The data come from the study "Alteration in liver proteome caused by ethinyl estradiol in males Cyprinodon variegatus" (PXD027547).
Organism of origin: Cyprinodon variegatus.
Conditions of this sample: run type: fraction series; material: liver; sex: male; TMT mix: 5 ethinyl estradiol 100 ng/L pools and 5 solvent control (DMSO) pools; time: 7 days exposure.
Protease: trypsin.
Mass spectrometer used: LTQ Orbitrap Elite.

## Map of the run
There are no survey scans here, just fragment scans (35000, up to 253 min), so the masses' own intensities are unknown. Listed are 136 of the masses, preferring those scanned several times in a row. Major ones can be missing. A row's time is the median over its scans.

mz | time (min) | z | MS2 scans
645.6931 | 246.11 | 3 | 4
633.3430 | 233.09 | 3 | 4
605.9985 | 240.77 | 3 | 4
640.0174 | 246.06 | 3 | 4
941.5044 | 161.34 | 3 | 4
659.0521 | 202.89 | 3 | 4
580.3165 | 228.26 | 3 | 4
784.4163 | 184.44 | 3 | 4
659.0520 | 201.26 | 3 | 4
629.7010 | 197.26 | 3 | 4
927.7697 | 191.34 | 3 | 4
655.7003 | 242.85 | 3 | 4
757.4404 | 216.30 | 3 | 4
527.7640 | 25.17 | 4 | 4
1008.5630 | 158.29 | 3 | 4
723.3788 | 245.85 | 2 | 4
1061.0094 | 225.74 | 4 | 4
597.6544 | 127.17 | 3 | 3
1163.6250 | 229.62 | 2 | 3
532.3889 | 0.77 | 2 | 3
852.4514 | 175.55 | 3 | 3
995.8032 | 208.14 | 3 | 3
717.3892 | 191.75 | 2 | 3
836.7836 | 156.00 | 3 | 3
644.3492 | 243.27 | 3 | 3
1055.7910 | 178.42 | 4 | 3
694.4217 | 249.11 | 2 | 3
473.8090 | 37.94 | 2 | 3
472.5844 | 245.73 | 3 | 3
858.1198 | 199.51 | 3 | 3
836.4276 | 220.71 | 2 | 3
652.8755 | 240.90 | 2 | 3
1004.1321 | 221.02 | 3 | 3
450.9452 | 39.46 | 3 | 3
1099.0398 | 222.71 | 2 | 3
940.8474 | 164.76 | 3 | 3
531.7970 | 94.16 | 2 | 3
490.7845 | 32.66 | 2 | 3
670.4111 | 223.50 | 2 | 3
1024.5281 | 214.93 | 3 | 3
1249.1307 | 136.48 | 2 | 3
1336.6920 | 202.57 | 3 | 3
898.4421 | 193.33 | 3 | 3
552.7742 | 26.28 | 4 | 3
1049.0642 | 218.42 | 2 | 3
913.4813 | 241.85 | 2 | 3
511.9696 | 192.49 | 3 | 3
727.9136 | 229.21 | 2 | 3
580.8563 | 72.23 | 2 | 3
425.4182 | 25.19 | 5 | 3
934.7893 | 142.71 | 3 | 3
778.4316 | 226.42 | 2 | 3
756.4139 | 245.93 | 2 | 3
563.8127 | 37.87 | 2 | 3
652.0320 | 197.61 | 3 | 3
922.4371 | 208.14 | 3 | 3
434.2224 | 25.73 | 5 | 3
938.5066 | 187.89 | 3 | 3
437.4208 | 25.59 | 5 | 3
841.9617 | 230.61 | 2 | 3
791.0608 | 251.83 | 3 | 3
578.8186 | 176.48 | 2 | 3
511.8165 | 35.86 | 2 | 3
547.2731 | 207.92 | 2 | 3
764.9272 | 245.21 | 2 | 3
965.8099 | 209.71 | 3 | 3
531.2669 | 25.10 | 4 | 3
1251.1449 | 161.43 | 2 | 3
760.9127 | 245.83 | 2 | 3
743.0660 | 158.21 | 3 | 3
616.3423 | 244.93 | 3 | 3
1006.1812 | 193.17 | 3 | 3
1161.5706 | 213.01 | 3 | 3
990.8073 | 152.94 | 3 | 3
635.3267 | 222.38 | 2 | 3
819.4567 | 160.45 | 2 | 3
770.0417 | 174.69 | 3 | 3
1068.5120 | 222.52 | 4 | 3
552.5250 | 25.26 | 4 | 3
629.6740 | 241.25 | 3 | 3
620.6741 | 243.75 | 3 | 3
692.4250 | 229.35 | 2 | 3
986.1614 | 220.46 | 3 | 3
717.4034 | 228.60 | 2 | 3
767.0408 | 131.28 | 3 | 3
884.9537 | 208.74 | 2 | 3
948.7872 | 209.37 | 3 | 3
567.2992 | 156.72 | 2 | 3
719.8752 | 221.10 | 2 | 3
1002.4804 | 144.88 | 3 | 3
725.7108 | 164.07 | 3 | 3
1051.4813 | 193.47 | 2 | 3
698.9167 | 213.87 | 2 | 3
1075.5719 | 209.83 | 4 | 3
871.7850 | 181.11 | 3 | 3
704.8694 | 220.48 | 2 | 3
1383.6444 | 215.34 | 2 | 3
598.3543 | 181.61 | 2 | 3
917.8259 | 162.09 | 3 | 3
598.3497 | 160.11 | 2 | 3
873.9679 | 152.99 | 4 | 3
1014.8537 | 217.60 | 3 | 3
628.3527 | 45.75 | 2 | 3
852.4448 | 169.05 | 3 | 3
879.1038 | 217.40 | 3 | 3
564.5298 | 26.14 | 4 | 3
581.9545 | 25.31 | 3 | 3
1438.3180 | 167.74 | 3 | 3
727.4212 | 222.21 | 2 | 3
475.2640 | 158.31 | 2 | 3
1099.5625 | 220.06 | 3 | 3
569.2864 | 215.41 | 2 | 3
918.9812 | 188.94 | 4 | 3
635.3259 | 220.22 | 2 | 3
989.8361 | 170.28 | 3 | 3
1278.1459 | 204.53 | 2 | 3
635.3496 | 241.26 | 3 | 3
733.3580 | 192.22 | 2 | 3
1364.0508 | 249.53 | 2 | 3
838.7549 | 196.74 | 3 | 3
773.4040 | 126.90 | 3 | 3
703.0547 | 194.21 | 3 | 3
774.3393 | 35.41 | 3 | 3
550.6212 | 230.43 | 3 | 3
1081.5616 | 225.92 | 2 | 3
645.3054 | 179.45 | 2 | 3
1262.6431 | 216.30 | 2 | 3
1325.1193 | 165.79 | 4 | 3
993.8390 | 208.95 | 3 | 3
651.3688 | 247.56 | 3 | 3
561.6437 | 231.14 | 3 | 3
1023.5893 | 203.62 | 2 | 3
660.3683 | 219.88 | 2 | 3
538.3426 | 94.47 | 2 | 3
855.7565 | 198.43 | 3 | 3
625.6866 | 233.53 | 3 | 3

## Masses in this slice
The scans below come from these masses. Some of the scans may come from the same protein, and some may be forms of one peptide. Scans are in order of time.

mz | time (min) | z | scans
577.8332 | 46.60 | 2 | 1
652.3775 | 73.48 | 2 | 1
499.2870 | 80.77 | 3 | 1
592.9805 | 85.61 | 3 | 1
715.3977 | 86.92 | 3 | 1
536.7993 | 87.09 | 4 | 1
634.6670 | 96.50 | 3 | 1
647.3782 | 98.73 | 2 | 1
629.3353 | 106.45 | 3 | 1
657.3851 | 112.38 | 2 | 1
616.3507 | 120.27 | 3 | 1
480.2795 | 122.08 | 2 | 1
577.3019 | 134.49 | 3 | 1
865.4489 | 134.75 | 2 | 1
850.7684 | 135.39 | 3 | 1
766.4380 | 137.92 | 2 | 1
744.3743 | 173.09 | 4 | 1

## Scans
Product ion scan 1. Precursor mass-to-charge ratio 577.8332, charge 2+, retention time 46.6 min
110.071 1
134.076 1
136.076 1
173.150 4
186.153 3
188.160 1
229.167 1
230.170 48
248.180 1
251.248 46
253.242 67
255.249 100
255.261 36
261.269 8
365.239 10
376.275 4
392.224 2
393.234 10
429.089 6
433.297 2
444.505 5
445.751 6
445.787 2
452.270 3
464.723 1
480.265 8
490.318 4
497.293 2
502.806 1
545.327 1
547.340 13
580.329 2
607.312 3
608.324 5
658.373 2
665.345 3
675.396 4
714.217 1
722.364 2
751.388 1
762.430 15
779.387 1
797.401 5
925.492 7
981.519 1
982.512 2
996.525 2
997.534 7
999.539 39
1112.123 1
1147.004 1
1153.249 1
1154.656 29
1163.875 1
Suggested sequence: [TMT6plex]-YSQGGGK[TMT6plex]
P(correct): 99%
From: Carboxylic ester hydrolase (A0A3Q2DB06)
What each peak is: 136.076 imm Y | 230.170 intact tag | 365.239 a1 | 376.275 y1 | 393.234 b1 | 433.297 y2 | 452.270 a2 | 480.265 b2 | 490.318 y3 | 547.340 y4 | 580.329 a3 | 608.324 b3 | 658.373 y5-NH3 | 665.345 b4 | 675.396 y5 | 722.364 b5 | 751.388 a6 | 762.430 y6 | 779.387 b6 | 1154.656 parent

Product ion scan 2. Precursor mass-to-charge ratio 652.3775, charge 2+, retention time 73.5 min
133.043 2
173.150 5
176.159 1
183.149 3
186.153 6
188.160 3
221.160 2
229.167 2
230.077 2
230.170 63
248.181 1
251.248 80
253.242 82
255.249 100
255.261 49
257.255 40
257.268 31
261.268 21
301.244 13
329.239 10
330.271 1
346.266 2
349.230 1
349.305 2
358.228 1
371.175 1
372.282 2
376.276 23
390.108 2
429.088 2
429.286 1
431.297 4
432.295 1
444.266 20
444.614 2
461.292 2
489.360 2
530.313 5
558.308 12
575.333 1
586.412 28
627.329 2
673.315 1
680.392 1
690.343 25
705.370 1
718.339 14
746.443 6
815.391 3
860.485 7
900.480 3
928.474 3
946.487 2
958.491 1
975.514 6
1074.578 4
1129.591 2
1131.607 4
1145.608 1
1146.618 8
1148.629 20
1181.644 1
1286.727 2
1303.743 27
Suggested sequence: [TMT6plex]-VDNC[Carbamidomethyl]PIK[TMT6plex]
P(correct): 99%
From: peptidylprolyl isomerase (A0A3Q2CXS1)
What each peak is: 133.043 imm C(cam) | 230.170 intact tag | 301.244 a1 | 329.239 b1 | 376.276 y1 | 444.266 b2 | 489.360 y2 | 530.313 a3 | 558.308 b3 | 586.412 y3 | 690.343 a4 | 718.339 b4 | 746.443 y4 | 815.391 b5 | 860.485 y5 | 900.480 a6 | 928.474 b6 | 958.491 y6-NH3 | 975.514 y6 | 1303.743 parent

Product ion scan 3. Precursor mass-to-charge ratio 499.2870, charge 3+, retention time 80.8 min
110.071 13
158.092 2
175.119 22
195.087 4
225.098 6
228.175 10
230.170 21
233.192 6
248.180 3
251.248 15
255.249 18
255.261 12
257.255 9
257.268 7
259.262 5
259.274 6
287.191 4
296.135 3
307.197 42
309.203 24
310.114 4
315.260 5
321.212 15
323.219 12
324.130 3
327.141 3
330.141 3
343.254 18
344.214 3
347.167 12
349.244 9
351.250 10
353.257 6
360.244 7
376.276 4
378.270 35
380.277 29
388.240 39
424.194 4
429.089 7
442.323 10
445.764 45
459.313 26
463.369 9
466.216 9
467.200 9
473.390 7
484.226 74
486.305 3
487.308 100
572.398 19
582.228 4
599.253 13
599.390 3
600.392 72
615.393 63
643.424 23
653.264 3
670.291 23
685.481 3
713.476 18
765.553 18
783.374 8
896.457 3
Suggested sequence: [TMT6plex]-GTVIIIAN[Deamidated]HGDR
P(correct): 99%
From: UTP--glucose-1-phosphate uridylyltransferase (A0A3Q2D5E9)
What each peak is: 110.071 imm H | 158.092 y1-NH3 | 175.119 y1 | 195.087 internal HG | 230.170 intact tag | 287.191 b1 | 310.114 internal N[Deamidated]HG | 324.130 internal AN[Deamidated]H | 330.141 y3-NH3 | 347.167 y3 | 360.244 a2 | 388.240 b2 | 459.313 a3 | 466.216 y4-H2O | 467.200 y4-NH3 | 484.226 y4 | 487.308 b3 | 572.398 a4 | 582.228 y5-NH3 | 599.253 y5 | 600.392 b4 | 653.264 y6-NH3 | 670.291 y6 | 685.481 a5 | 713.476 b5 | 783.374 y7 | 896.457 y8

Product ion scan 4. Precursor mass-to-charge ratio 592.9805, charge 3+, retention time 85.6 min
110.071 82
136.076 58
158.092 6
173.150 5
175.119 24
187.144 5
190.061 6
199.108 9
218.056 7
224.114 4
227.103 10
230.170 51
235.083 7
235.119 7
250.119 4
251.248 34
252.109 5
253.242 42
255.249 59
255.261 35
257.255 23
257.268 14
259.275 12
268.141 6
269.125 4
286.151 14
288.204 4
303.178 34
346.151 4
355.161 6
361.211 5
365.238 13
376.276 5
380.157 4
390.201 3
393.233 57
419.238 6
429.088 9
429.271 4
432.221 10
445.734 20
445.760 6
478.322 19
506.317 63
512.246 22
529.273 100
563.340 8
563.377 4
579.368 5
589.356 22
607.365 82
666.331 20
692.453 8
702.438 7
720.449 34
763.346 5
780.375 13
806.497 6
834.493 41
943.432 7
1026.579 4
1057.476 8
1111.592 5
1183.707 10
Suggested sequence: [TMT6plex]-YITLNYNHPEQR
P(correct): 99%
From: Carboxylic ester hydrolase (A0A3Q2DB06)
What each peak is: 110.071 imm H | 136.076 imm Y | 158.092 y1-NH3 | 175.119 y1 | 199.108 internal PE-CO | 224.114 internal NH-CO | 227.103 internal PE | 230.170 intact tag | 235.119 internal HP | 252.109 internal NH | 286.151 y2-NH3 | 303.178 y2 | 355.161 internal PEQ | 365.238 a1 | 393.233 b1 | 432.221 y3 | 478.322 a2 | 506.317 b2 | 512.246 y4-NH3 | 529.273 y4 | 579.368 a3 | 589.356 b3-H2O | 607.365 b3 | 666.331 y5 | 692.453 a4 | 702.438 b4-H2O | 720.449 b4 | 763.346 y6-NH3 | 780.375 y6 | 806.497 a5 | 834.493 b5 | 943.432 y7 | 1057.476 y8 | 1111.592 b7

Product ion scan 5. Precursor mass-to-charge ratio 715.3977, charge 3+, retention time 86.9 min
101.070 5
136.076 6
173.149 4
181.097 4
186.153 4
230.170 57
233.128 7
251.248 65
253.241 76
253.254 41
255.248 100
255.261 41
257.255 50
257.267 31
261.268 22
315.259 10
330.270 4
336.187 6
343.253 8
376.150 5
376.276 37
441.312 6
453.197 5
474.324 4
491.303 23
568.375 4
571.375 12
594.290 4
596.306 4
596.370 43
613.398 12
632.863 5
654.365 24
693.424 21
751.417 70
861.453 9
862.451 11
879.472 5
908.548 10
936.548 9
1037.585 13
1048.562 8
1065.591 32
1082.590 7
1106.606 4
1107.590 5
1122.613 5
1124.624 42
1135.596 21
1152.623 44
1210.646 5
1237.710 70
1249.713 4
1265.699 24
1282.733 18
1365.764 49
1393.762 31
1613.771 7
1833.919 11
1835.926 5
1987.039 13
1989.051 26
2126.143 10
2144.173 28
Suggested sequence: [TMT6plex]-INRPPEESIQPYDK[TMT6plex]
P(correct): 99%
From: UTP--glucose-1-phosphate uridylyltransferase (A0A3Q2D5E9)
What each peak is: 101.070 imm Q | 136.076 imm Y | 230.170 intact tag | 315.259 a1 | 343.253 b1 | 376.150 internal PYD | 376.276 y1 | 453.197 internal PPEE | 491.303 y2 | 596.306 y8-NH3++ | 596.370 b3-NH3 | 613.398 b3 | 654.365 y3 | 693.424 b4-NH3 | 751.417 y4 | 862.451 y5-NH3 | 879.472 y5 | 908.548 a6 | 936.548 b6 | 1048.562 b7-NH3 | 1065.591 b7 | 1124.624 a8 | 1135.596 b8-NH3 | 1152.623 b8 | 1237.710 a9 | 1265.699 b9 | 1365.764 a10 | 1393.762 b10 | 2144.173 parent

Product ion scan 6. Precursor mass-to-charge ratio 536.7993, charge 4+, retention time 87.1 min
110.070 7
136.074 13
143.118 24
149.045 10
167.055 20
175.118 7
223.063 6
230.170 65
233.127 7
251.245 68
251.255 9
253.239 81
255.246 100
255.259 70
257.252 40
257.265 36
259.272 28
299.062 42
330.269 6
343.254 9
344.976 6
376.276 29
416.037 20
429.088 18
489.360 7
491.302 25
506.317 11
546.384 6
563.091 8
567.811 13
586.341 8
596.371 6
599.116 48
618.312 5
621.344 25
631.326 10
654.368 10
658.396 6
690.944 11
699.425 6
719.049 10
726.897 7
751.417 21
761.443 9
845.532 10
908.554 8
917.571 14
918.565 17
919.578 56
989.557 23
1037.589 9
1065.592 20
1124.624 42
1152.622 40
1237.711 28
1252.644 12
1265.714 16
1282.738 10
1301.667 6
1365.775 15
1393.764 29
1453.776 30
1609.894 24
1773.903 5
Same neutral mass as scan 5, in a different charge state and at about the same time. The peaks in common include scan 5's b7, b8, b9, b10, y1, y2, y3 and y4.
Suggested sequence: [TMT6plex]-INRPPEESIQPYDK[TMT6plex]
P(correct): 99%
From: UTP--glucose-1-phosphate uridylyltransferase (A0A3Q2D5E9)
What each peak is: 136.074 imm Y | 230.170 intact tag | 343.254 b1 | 376.276 y1 | 491.302 y2 | 567.811 b8-H2O++ | 596.371 b3-NH3 | 654.368 y3 | 751.417 y4 | 1037.589 a7 | 1065.592 b7 | 1124.624 a8 | 1152.622 b8 | 1237.711 a9 | 1265.714 b9 | 1365.775 a10 | 1393.764 b10

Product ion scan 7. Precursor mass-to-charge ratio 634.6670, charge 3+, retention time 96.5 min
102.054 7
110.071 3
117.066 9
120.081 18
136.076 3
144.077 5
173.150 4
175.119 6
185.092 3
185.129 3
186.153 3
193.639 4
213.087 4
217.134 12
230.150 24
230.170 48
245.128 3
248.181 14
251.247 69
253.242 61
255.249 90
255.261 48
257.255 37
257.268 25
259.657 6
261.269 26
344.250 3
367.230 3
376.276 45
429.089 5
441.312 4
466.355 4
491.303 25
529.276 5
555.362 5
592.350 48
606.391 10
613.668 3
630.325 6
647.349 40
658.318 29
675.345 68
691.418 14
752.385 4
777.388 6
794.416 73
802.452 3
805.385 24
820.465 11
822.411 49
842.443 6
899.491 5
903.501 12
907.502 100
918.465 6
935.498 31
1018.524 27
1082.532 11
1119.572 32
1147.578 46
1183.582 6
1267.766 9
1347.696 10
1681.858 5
Suggested sequence: [TMT6plex]-RC[Carbamidomethyl]EFIM[Oxidation]EVTDK[TMT6plex]
P(correct): 99%
From: UTP--glucose-1-phosphate uridylyltransferase (A0A3Q2D5E9)
What each peak is: 102.054 imm E | 120.081 imm F | 193.639 b1++ | 230.170 intact tag | 376.276 y1 | 491.303 y2 | 529.276 b2-NH3 | 592.350 y3 | 647.349 a3 | 658.318 b3-NH3 | 675.345 b3 | 691.418 y4 | 794.416 a4 | 802.452 y5-H2O | 805.385 b4-NH3 | 820.465 y5 | 822.411 b4 | 903.501 y6-CH4SO | 907.502 a5 | 918.465 b5-NH3 | 935.498 b5 | 1082.532 b6 | 1147.578 b7-CH4SO | 1347.696 b9-CH4SO

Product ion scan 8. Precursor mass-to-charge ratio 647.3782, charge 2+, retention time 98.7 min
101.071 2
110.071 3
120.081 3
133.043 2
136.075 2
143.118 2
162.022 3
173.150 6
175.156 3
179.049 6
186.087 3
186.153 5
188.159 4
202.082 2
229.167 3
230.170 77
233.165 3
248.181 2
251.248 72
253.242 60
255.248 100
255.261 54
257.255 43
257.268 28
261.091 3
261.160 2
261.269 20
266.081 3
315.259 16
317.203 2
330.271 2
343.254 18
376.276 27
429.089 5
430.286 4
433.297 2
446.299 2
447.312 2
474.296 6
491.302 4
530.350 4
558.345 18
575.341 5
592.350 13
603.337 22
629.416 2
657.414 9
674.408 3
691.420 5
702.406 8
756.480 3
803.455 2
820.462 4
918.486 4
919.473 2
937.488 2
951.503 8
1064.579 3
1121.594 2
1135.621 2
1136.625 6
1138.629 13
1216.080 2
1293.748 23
Compared with scan 7, the neutral mass is about 608.24 Da lighter. Shared peaks include that scan's y1, y2, y3, y4 and y5. Moved by the same mass: that scan's b6 to 474.296 (b2 here).
Suggested sequence: [TMT6plex]-IMEVTDK[TMT6plex]
P(correct): 99%
From: UTP--glucose-1-phosphate uridylyltransferase (A0A3Q2D5E9)
What each peak is: 230.170 intact tag | 315.259 a1 | 343.254 b1 | 376.276 y1 | 446.299 a2 | 474.296 b2 | 491.302 y2 | 575.341 a3 | 592.350 y3 | 603.337 b3 | 674.408 a4 | 691.420 y4 | 702.406 b4 | 803.455 b5 | 820.462 y5 | 918.486 b6 | 951.503 y6 | 1293.748 parent

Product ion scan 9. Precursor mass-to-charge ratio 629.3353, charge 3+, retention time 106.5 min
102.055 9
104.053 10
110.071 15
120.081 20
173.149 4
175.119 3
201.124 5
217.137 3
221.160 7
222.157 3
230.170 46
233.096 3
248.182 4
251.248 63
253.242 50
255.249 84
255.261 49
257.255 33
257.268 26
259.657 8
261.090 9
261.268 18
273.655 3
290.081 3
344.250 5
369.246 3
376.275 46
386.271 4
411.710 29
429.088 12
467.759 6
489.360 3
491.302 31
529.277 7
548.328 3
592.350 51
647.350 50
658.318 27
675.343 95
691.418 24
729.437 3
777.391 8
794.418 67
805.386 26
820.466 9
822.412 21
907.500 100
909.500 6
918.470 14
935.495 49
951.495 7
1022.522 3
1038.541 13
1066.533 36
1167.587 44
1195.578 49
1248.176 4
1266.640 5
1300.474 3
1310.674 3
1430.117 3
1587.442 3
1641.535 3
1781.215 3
Compared with scan 7, this peptide measures about 16.00 Da lighter. Shared peaks include scan 7's b3, b4, b5, y1, y2, y3, y4 and y5. Shifted by that mass: scan 7's b6 to 1066.533.
Suggested sequence: [TMT6plex]-RC[Carbamidomethyl]EFIMEVTDK[TMT6plex]
P(correct): 99%
From: UTP--glucose-1-phosphate uridylyltransferase (A0A3Q2D5E9)
What each peak is: 102.055 imm E | 104.053 imm M | 120.081 imm F | 201.124 internal VT | 230.170 intact tag | 233.096 internal ME-CO | 261.090 internal ME | 273.655 b2++ | 290.081 internal C[Carbamidomethyl]E | 376.275 y1 | 386.271 b1 | 411.710 b4++ | 491.302 y2 | 529.277 b2-NH3 | 592.350 y3 | 647.350 a3 | 658.318 b3-NH3 | 675.343 b3 | 691.418 y4 | 794.418 a4 | 805.386 b4-NH3 | 820.466 y5 | 822.412 b4 | 907.500 a5 | 918.470 b5-NH3 | 935.495 b5 | 951.495 y6 | 1038.541 a6 | 1066.533 b6 | 1167.587 a7 | 1195.578 b7

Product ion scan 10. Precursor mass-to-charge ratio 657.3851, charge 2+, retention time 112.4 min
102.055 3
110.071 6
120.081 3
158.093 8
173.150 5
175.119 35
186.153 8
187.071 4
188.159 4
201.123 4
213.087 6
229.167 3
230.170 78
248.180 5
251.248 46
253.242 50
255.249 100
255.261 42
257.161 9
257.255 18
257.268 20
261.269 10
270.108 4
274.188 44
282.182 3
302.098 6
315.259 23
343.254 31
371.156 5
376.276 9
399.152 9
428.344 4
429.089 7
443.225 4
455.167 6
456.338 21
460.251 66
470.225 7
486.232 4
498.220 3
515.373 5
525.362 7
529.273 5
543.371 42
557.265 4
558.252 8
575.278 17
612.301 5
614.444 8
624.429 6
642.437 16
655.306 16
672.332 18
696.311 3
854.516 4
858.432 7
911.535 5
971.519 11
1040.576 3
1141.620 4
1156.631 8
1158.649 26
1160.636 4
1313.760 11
Suggested sequence: [TMT6plex]-LLSVPN[Deamidated]GEVR
P(correct): 99%
From: Carboxylic ester hydrolase (A0A3Q2DB06)
What each peak is: 102.055 imm E | 158.093 y1-NH3 | 175.119 y1 | 187.071 internal GE | 201.123 internal LS | 213.087 internal PN[Deamidated] | 230.170 intact tag | 257.161 y2-NH3 | 270.108 internal PN[Deamidated]G | 274.188 y2 | 302.098 internal N[Deamidated]GE | 315.259 a1 | 343.254 b1 | 399.152 internal PN[Deamidated]GE | 428.344 a2 | 443.225 y4-NH3 | 456.338 b2 | 460.251 y4 | 498.220 internal PN[Deamidated]GEV | 515.373 a3 | 525.362 b3-H2O | 543.371 b3 | 557.265 y5-H2O | 558.252 y5-NH3 | 575.278 y5 | 614.444 a4 | 624.429 b4-H2O | 642.437 b4 | 655.306 y6-NH3 | 672.332 y6 | 854.516 b6 | 858.432 y8 | 911.535 b7 | 971.519 y9 | 1040.576 b8 | 1313.760 parent

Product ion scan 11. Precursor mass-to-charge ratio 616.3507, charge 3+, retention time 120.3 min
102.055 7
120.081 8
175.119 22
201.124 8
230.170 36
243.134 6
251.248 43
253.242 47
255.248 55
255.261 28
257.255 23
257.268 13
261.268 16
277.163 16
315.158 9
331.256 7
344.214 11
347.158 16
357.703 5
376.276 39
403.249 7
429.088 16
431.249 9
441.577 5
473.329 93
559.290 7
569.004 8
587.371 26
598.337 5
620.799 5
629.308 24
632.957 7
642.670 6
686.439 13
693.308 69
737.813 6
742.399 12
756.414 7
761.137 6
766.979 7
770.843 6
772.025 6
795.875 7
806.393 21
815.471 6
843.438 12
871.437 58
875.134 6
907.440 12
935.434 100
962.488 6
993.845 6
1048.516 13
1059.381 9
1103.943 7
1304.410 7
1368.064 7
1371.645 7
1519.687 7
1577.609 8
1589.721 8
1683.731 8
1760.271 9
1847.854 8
Suggested sequence: [TMT6plex]-NSM[Oxidation]DLEIIVNPK[TMT6plex]
P(correct): 99%
From: UTP--glucose-1-phosphate uridylyltransferase (A0A3Q2D5E9)
What each peak is: 102.055 imm E | 230.170 intact tag | 344.214 b1 | 376.276 y1 | 403.249 a2 | 431.249 b2 | 473.329 y2 | 587.371 y3 | 629.308 b4-CH4SO | 686.439 y4 | 693.308 b4 | 806.393 b5 | 871.437 b6-CH4SO | 907.440 a6 | 935.434 b6 | 1048.516 b7

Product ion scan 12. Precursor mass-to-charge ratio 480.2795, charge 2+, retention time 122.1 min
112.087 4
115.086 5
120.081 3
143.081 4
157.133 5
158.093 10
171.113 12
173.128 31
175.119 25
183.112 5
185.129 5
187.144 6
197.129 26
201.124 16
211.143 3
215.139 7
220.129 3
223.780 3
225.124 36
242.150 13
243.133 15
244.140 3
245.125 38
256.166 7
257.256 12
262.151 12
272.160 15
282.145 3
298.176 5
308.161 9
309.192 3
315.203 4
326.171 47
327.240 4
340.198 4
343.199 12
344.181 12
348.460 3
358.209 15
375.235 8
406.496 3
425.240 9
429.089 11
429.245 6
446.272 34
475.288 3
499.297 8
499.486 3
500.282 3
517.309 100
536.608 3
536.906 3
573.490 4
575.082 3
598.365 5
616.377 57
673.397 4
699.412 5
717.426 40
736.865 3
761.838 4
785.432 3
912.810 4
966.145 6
Suggested sequence: [Acetyl]-SLTVAALSR
P(correct): 99%
From: UTP--glucose-1-phosphate uridylyltransferase (A0A3Q2D5E9)
What each peak is: 112.087 imm R-NH3 | 115.086 internal AA-CO | 143.081 internal AA | 157.133 internal AL-CO | 158.093 y1-NH3 | 171.113 internal VA | 173.128 internal TV-CO | 175.119 y1 | 183.112 internal TV-H2O | 185.129 internal AL | 201.124 internal TV | 215.139 a2 | 225.124 b2-H2O | 242.150 internal VAA | 243.133 b2 | 244.140 y2-H2O | 245.125 y2-NH3 | 256.166 internal AAL | 262.151 y2 | 272.160 internal TVA | 326.171 b3-H2O | 343.199 internal TVAA | 344.181 b3 | 358.209 y3-NH3 | 375.235 y3 | 425.240 b4-H2O | 429.245 y4-NH3 | 446.272 y4 | 499.297 y5-H2O | 500.282 y5-NH3 | 517.309 y5 | 598.365 y6-H2O | 616.377 y6 | 699.412 y7-H2O | 717.426 y7

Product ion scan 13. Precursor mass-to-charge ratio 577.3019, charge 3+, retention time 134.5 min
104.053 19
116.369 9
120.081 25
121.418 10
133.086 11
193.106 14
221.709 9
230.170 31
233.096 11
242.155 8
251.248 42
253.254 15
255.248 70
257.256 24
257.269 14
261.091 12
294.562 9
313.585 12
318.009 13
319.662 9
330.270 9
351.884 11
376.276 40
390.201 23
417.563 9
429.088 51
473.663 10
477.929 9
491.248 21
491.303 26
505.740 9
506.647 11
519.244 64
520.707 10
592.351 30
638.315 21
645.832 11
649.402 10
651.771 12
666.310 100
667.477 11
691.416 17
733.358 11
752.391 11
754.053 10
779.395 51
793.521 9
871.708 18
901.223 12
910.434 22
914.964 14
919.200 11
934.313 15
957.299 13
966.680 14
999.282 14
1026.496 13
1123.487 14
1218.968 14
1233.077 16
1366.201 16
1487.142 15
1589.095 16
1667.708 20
Compared with scan 9, the neutral mass is about 156.10 Da lighter. Recurring here: scan 9's y1, y2, y3 and y4. Moved by the same mass: scan 9's b3 to 519.244 (b2 here), b4 to 666.310 (b3 here), b5 to 779.395 (b4 here), b6 to 910.434 (b5 here).
Suggested sequence: [TMT6plex]-C[Carbamidomethyl]EFIMEVTDK[TMT6plex]
P(correct): 99%
From: UTP--glucose-1-phosphate uridylyltransferase (A0A3Q2D5E9)
What each peak is: 104.053 imm M | 120.081 imm F | 230.170 intact tag | 376.276 y1 | 390.201 b1 | 491.248 a2 | 491.303 y2 | 519.244 b2 | 592.351 y3 | 638.315 a3 | 666.310 b3 | 691.416 y4 | 779.395 b4 | 910.434 b5

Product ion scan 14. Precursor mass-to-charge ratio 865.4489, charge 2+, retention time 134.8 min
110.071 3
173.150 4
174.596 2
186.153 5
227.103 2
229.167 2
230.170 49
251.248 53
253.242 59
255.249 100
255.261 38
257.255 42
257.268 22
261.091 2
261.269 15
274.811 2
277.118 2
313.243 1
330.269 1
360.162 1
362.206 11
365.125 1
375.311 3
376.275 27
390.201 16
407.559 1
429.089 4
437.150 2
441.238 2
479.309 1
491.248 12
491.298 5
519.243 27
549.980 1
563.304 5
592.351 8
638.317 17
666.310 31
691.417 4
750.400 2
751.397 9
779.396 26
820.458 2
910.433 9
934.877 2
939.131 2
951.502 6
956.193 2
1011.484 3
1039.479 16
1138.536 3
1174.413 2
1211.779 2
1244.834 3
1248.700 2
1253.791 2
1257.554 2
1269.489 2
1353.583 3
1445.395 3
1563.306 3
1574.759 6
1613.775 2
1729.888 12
The same neutral mass as scan 13, in a different charge state and at about the same time. Recurring here: scan 13's b2, b3, b4, b5, y1, y2, y3 and y4.
Suggested sequence: [TMT6plex]-C[Carbamidomethyl]EFIMEVTDK[TMT6plex]
P(correct): 99%
From: UTP--glucose-1-phosphate uridylyltransferase (A0A3Q2D5E9)
What each peak is: 230.170 intact tag | 362.206 a1 | 376.275 y1 | 390.201 b1 | 491.248 a2 | 491.298 y2 | 519.243 b2 | 592.351 y3 | 638.317 a3 | 666.310 b3 | 691.417 y4 | 751.397 a4 | 779.396 b4 | 820.458 y5 | 910.433 b5 | 951.502 y6 | 1011.484 a6 | 1039.479 b6 | 1138.536 b7 | 1729.888 parent

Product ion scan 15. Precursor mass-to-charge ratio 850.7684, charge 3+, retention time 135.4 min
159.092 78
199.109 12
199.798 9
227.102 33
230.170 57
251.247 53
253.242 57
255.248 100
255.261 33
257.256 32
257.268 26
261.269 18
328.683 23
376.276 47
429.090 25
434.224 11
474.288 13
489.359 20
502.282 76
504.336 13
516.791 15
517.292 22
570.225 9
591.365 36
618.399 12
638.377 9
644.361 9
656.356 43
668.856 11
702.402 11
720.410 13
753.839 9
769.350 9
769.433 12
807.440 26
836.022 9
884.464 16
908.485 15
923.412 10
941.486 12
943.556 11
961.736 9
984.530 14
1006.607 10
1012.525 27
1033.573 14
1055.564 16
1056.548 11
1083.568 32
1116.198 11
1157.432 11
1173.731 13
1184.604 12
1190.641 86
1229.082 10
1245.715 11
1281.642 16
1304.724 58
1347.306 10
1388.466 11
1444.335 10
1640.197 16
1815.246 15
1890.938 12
Suggested sequence: [TMT6plex]-TGNPGLDGAAWPEFTSESQK[TMT6plex]
P(correct): 99%
From: Carboxylic ester hydrolase (A0A3Q2DB06)
What each peak is: 159.092 imm W | 230.170 intact tag | 376.276 y1 | 474.288 a3 | 502.282 b3 | 504.336 y2 | 591.365 y3 | 656.356 b5 | 702.402 y4-H2O | 720.410 y4 | 769.433 b6 | 807.440 y5 | 884.464 b7 | 908.485 y6 | 941.486 b8 | 984.530 a9 | 1012.525 b9 | 1055.564 y7 | 1083.568 b10 | 1184.604 y8 | 1281.642 y9

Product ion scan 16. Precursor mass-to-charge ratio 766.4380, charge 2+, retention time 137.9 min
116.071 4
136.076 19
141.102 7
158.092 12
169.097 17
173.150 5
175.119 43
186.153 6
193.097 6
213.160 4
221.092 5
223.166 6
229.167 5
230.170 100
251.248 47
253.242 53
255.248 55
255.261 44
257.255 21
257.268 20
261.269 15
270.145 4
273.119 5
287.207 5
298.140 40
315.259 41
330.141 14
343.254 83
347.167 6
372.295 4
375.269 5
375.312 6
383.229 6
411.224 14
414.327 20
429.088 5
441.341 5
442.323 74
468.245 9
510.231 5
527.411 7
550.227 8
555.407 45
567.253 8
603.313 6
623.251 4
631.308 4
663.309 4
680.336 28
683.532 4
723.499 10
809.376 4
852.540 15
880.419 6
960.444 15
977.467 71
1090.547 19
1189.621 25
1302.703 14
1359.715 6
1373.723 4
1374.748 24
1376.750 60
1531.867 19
Suggested sequence: [TMT6plex]-LVIPAELGYGDR
P(correct): 99%
From: peptidylprolyl isomerase (A0A3Q2CXS1)
What each peak is: 136.076 imm Y | 141.102 internal PA-CO | 158.092 y1-NH3 | 169.097 internal PA | 175.119 y1 | 193.097 internal GY-CO | 213.160 internal VI | 221.092 internal GY | 230.170 intact tag | 273.119 y2-NH3 | 298.140 internal PAE | 315.259 a1 | 330.141 y3-NH3 | 343.254 b1 | 347.167 y3 | 411.224 internal IPAE | 414.327 a2 | 442.323 b2 | 468.245 internal PAELG | 510.231 y4 | 527.411 a3 | 550.227 y5-NH3 | 555.407 b3 | 567.253 y5 | 631.308 internal PAELGY | 663.309 y6-NH3 | 680.336 y6 | 723.499 b5 | 809.376 y7 | 852.540 b6 | 880.419 y8 | 960.444 y9-NH3 | 977.467 y9 | 1090.547 y10 | 1189.621 y11 | 1531.867 parent

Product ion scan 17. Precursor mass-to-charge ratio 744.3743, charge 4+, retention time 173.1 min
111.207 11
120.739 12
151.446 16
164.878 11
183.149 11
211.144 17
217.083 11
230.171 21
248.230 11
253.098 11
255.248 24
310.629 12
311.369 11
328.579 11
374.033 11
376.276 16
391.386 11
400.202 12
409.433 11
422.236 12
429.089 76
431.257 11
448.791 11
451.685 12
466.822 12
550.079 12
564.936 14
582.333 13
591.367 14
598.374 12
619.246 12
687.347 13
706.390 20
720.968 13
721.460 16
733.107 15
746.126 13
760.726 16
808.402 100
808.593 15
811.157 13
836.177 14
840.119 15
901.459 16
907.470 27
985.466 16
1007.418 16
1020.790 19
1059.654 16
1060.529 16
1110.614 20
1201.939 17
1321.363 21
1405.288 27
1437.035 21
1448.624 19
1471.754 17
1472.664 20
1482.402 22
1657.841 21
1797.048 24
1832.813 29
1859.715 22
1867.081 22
Suggested sequence: [TMT6plex]-TFNTDVPLVLMNSFN[Deamidated]TDEDTNK[TMT6plex]
P(correct): 30%
Other candidates: [TMT6plex]-TFNTDVPLVLMN[Deamidated]SFNTDEDTNK[TMT6plex] 30%
From: UTP--glucose-1-phosphate uridylyltransferase (A0A3Q2D5E9), if the peptide is right
What each peak is (first sequence): 230.171 intact tag | 376.276 y1 | 591.367 y3 | 706.390 y4 | 808.402 b5 | 907.470 b6

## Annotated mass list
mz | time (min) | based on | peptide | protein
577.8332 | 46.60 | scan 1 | [TMT6plex]-YSQGGGK[TMT6plex] | Carboxylic ester hydrolase (A0A3Q2DB06)
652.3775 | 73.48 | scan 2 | [TMT6plex]-VDNC[Carbamidomethyl]PIK[TMT6plex] | peptidylprolyl isomerase (A0A3Q2CXS1)
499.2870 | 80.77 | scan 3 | [TMT6plex]-GTVIIIAN[Deamidated]HGDR | UTP--glucose-1-phosphate uridylyltransferase (A0A3Q2D5E9)
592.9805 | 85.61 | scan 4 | [TMT6plex]-YITLNYNHPEQR | Carboxylic ester hydrolase (A0A3Q2DB06)
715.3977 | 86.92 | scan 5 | [TMT6plex]-INRPPEESIQPYDK[TMT6plex] | UTP--glucose-1-phosphate uridylyltransferase (A0A3Q2D5E9)
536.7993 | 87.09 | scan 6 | [TMT6plex]-INRPPEESIQPYDK[TMT6plex] | UTP--glucose-1-phosphate uridylyltransferase (A0A3Q2D5E9)
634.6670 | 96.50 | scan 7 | [TMT6plex]-RC[Carbamidomethyl]EFIM[Oxidation]EVTDK[TMT6plex] | UTP--glucose-1-phosphate uridylyltransferase (A0A3Q2D5E9)
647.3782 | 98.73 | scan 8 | [TMT6plex]-IMEVTDK[TMT6plex] | UTP--glucose-1-phosphate uridylyltransferase (A0A3Q2D5E9)
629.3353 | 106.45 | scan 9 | [TMT6plex]-RC[Carbamidomethyl]EFIMEVTDK[TMT6plex] | UTP--glucose-1-phosphate uridylyltransferase (A0A3Q2D5E9)
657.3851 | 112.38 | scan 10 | [TMT6plex]-LLSVPN[Deamidated]GEVR | Carboxylic ester hydrolase (A0A3Q2DB06)
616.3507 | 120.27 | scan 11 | [TMT6plex]-NSM[Oxidation]DLEIIVNPK[TMT6plex] | UTP--glucose-1-phosphate uridylyltransferase (A0A3Q2D5E9)
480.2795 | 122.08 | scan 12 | [Acetyl]-SLTVAALSR | UTP--glucose-1-phosphate uridylyltransferase (A0A3Q2D5E9)
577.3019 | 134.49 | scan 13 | [TMT6plex]-C[Carbamidomethyl]EFIMEVTDK[TMT6plex] | UTP--glucose-1-phosphate uridylyltransferase (A0A3Q2D5E9)
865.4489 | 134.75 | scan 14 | [TMT6plex]-C[Carbamidomethyl]EFIMEVTDK[TMT6plex] | UTP--glucose-1-phosphate uridylyltransferase (A0A3Q2D5E9)
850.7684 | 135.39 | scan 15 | [TMT6plex]-TGNPGLDGAAWPEFTSESQK[TMT6plex] | Carboxylic ester hydrolase (A0A3Q2DB06)
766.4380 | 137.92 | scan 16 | [TMT6plex]-LVIPAELGYGDR | peptidylprolyl isomerase (A0A3Q2CXS1)
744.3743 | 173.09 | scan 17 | [TMT6plex]-TFNTDVPLVLMNSFN[Deamidated]TDEDTNK[TMT6plex] (only a guess) | UTP--glucose-1-phosphate uridylyltransferase (A0A3Q2D5E9), if the peptide is right

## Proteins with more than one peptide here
- Scans 1, 4, 10 and 15: 4 peptides of Carboxylic ester hydrolase (A0A3Q2DB06). These scans cover residues 35-44, 431-437 and 499-530 of its 582 residues.
- Scans 2 and 16: 2 peptides of peptidylprolyl isomerase (A0A3Q2CXS1). These scans cover residues 36-42 and 101-112 of its 135 residues.
- Scans 3, 5, 6, 7, 8, 9, 11, 12, 13 and 14: 7 peptides of UTP--glucose-1-phosphate uridylyltransferase (A0A3Q2D5E9). These scans cover residues 2-10, 74-87, 271-281, 342-353 and 470-481 of its 504 residues. Scan 17 may belong here too.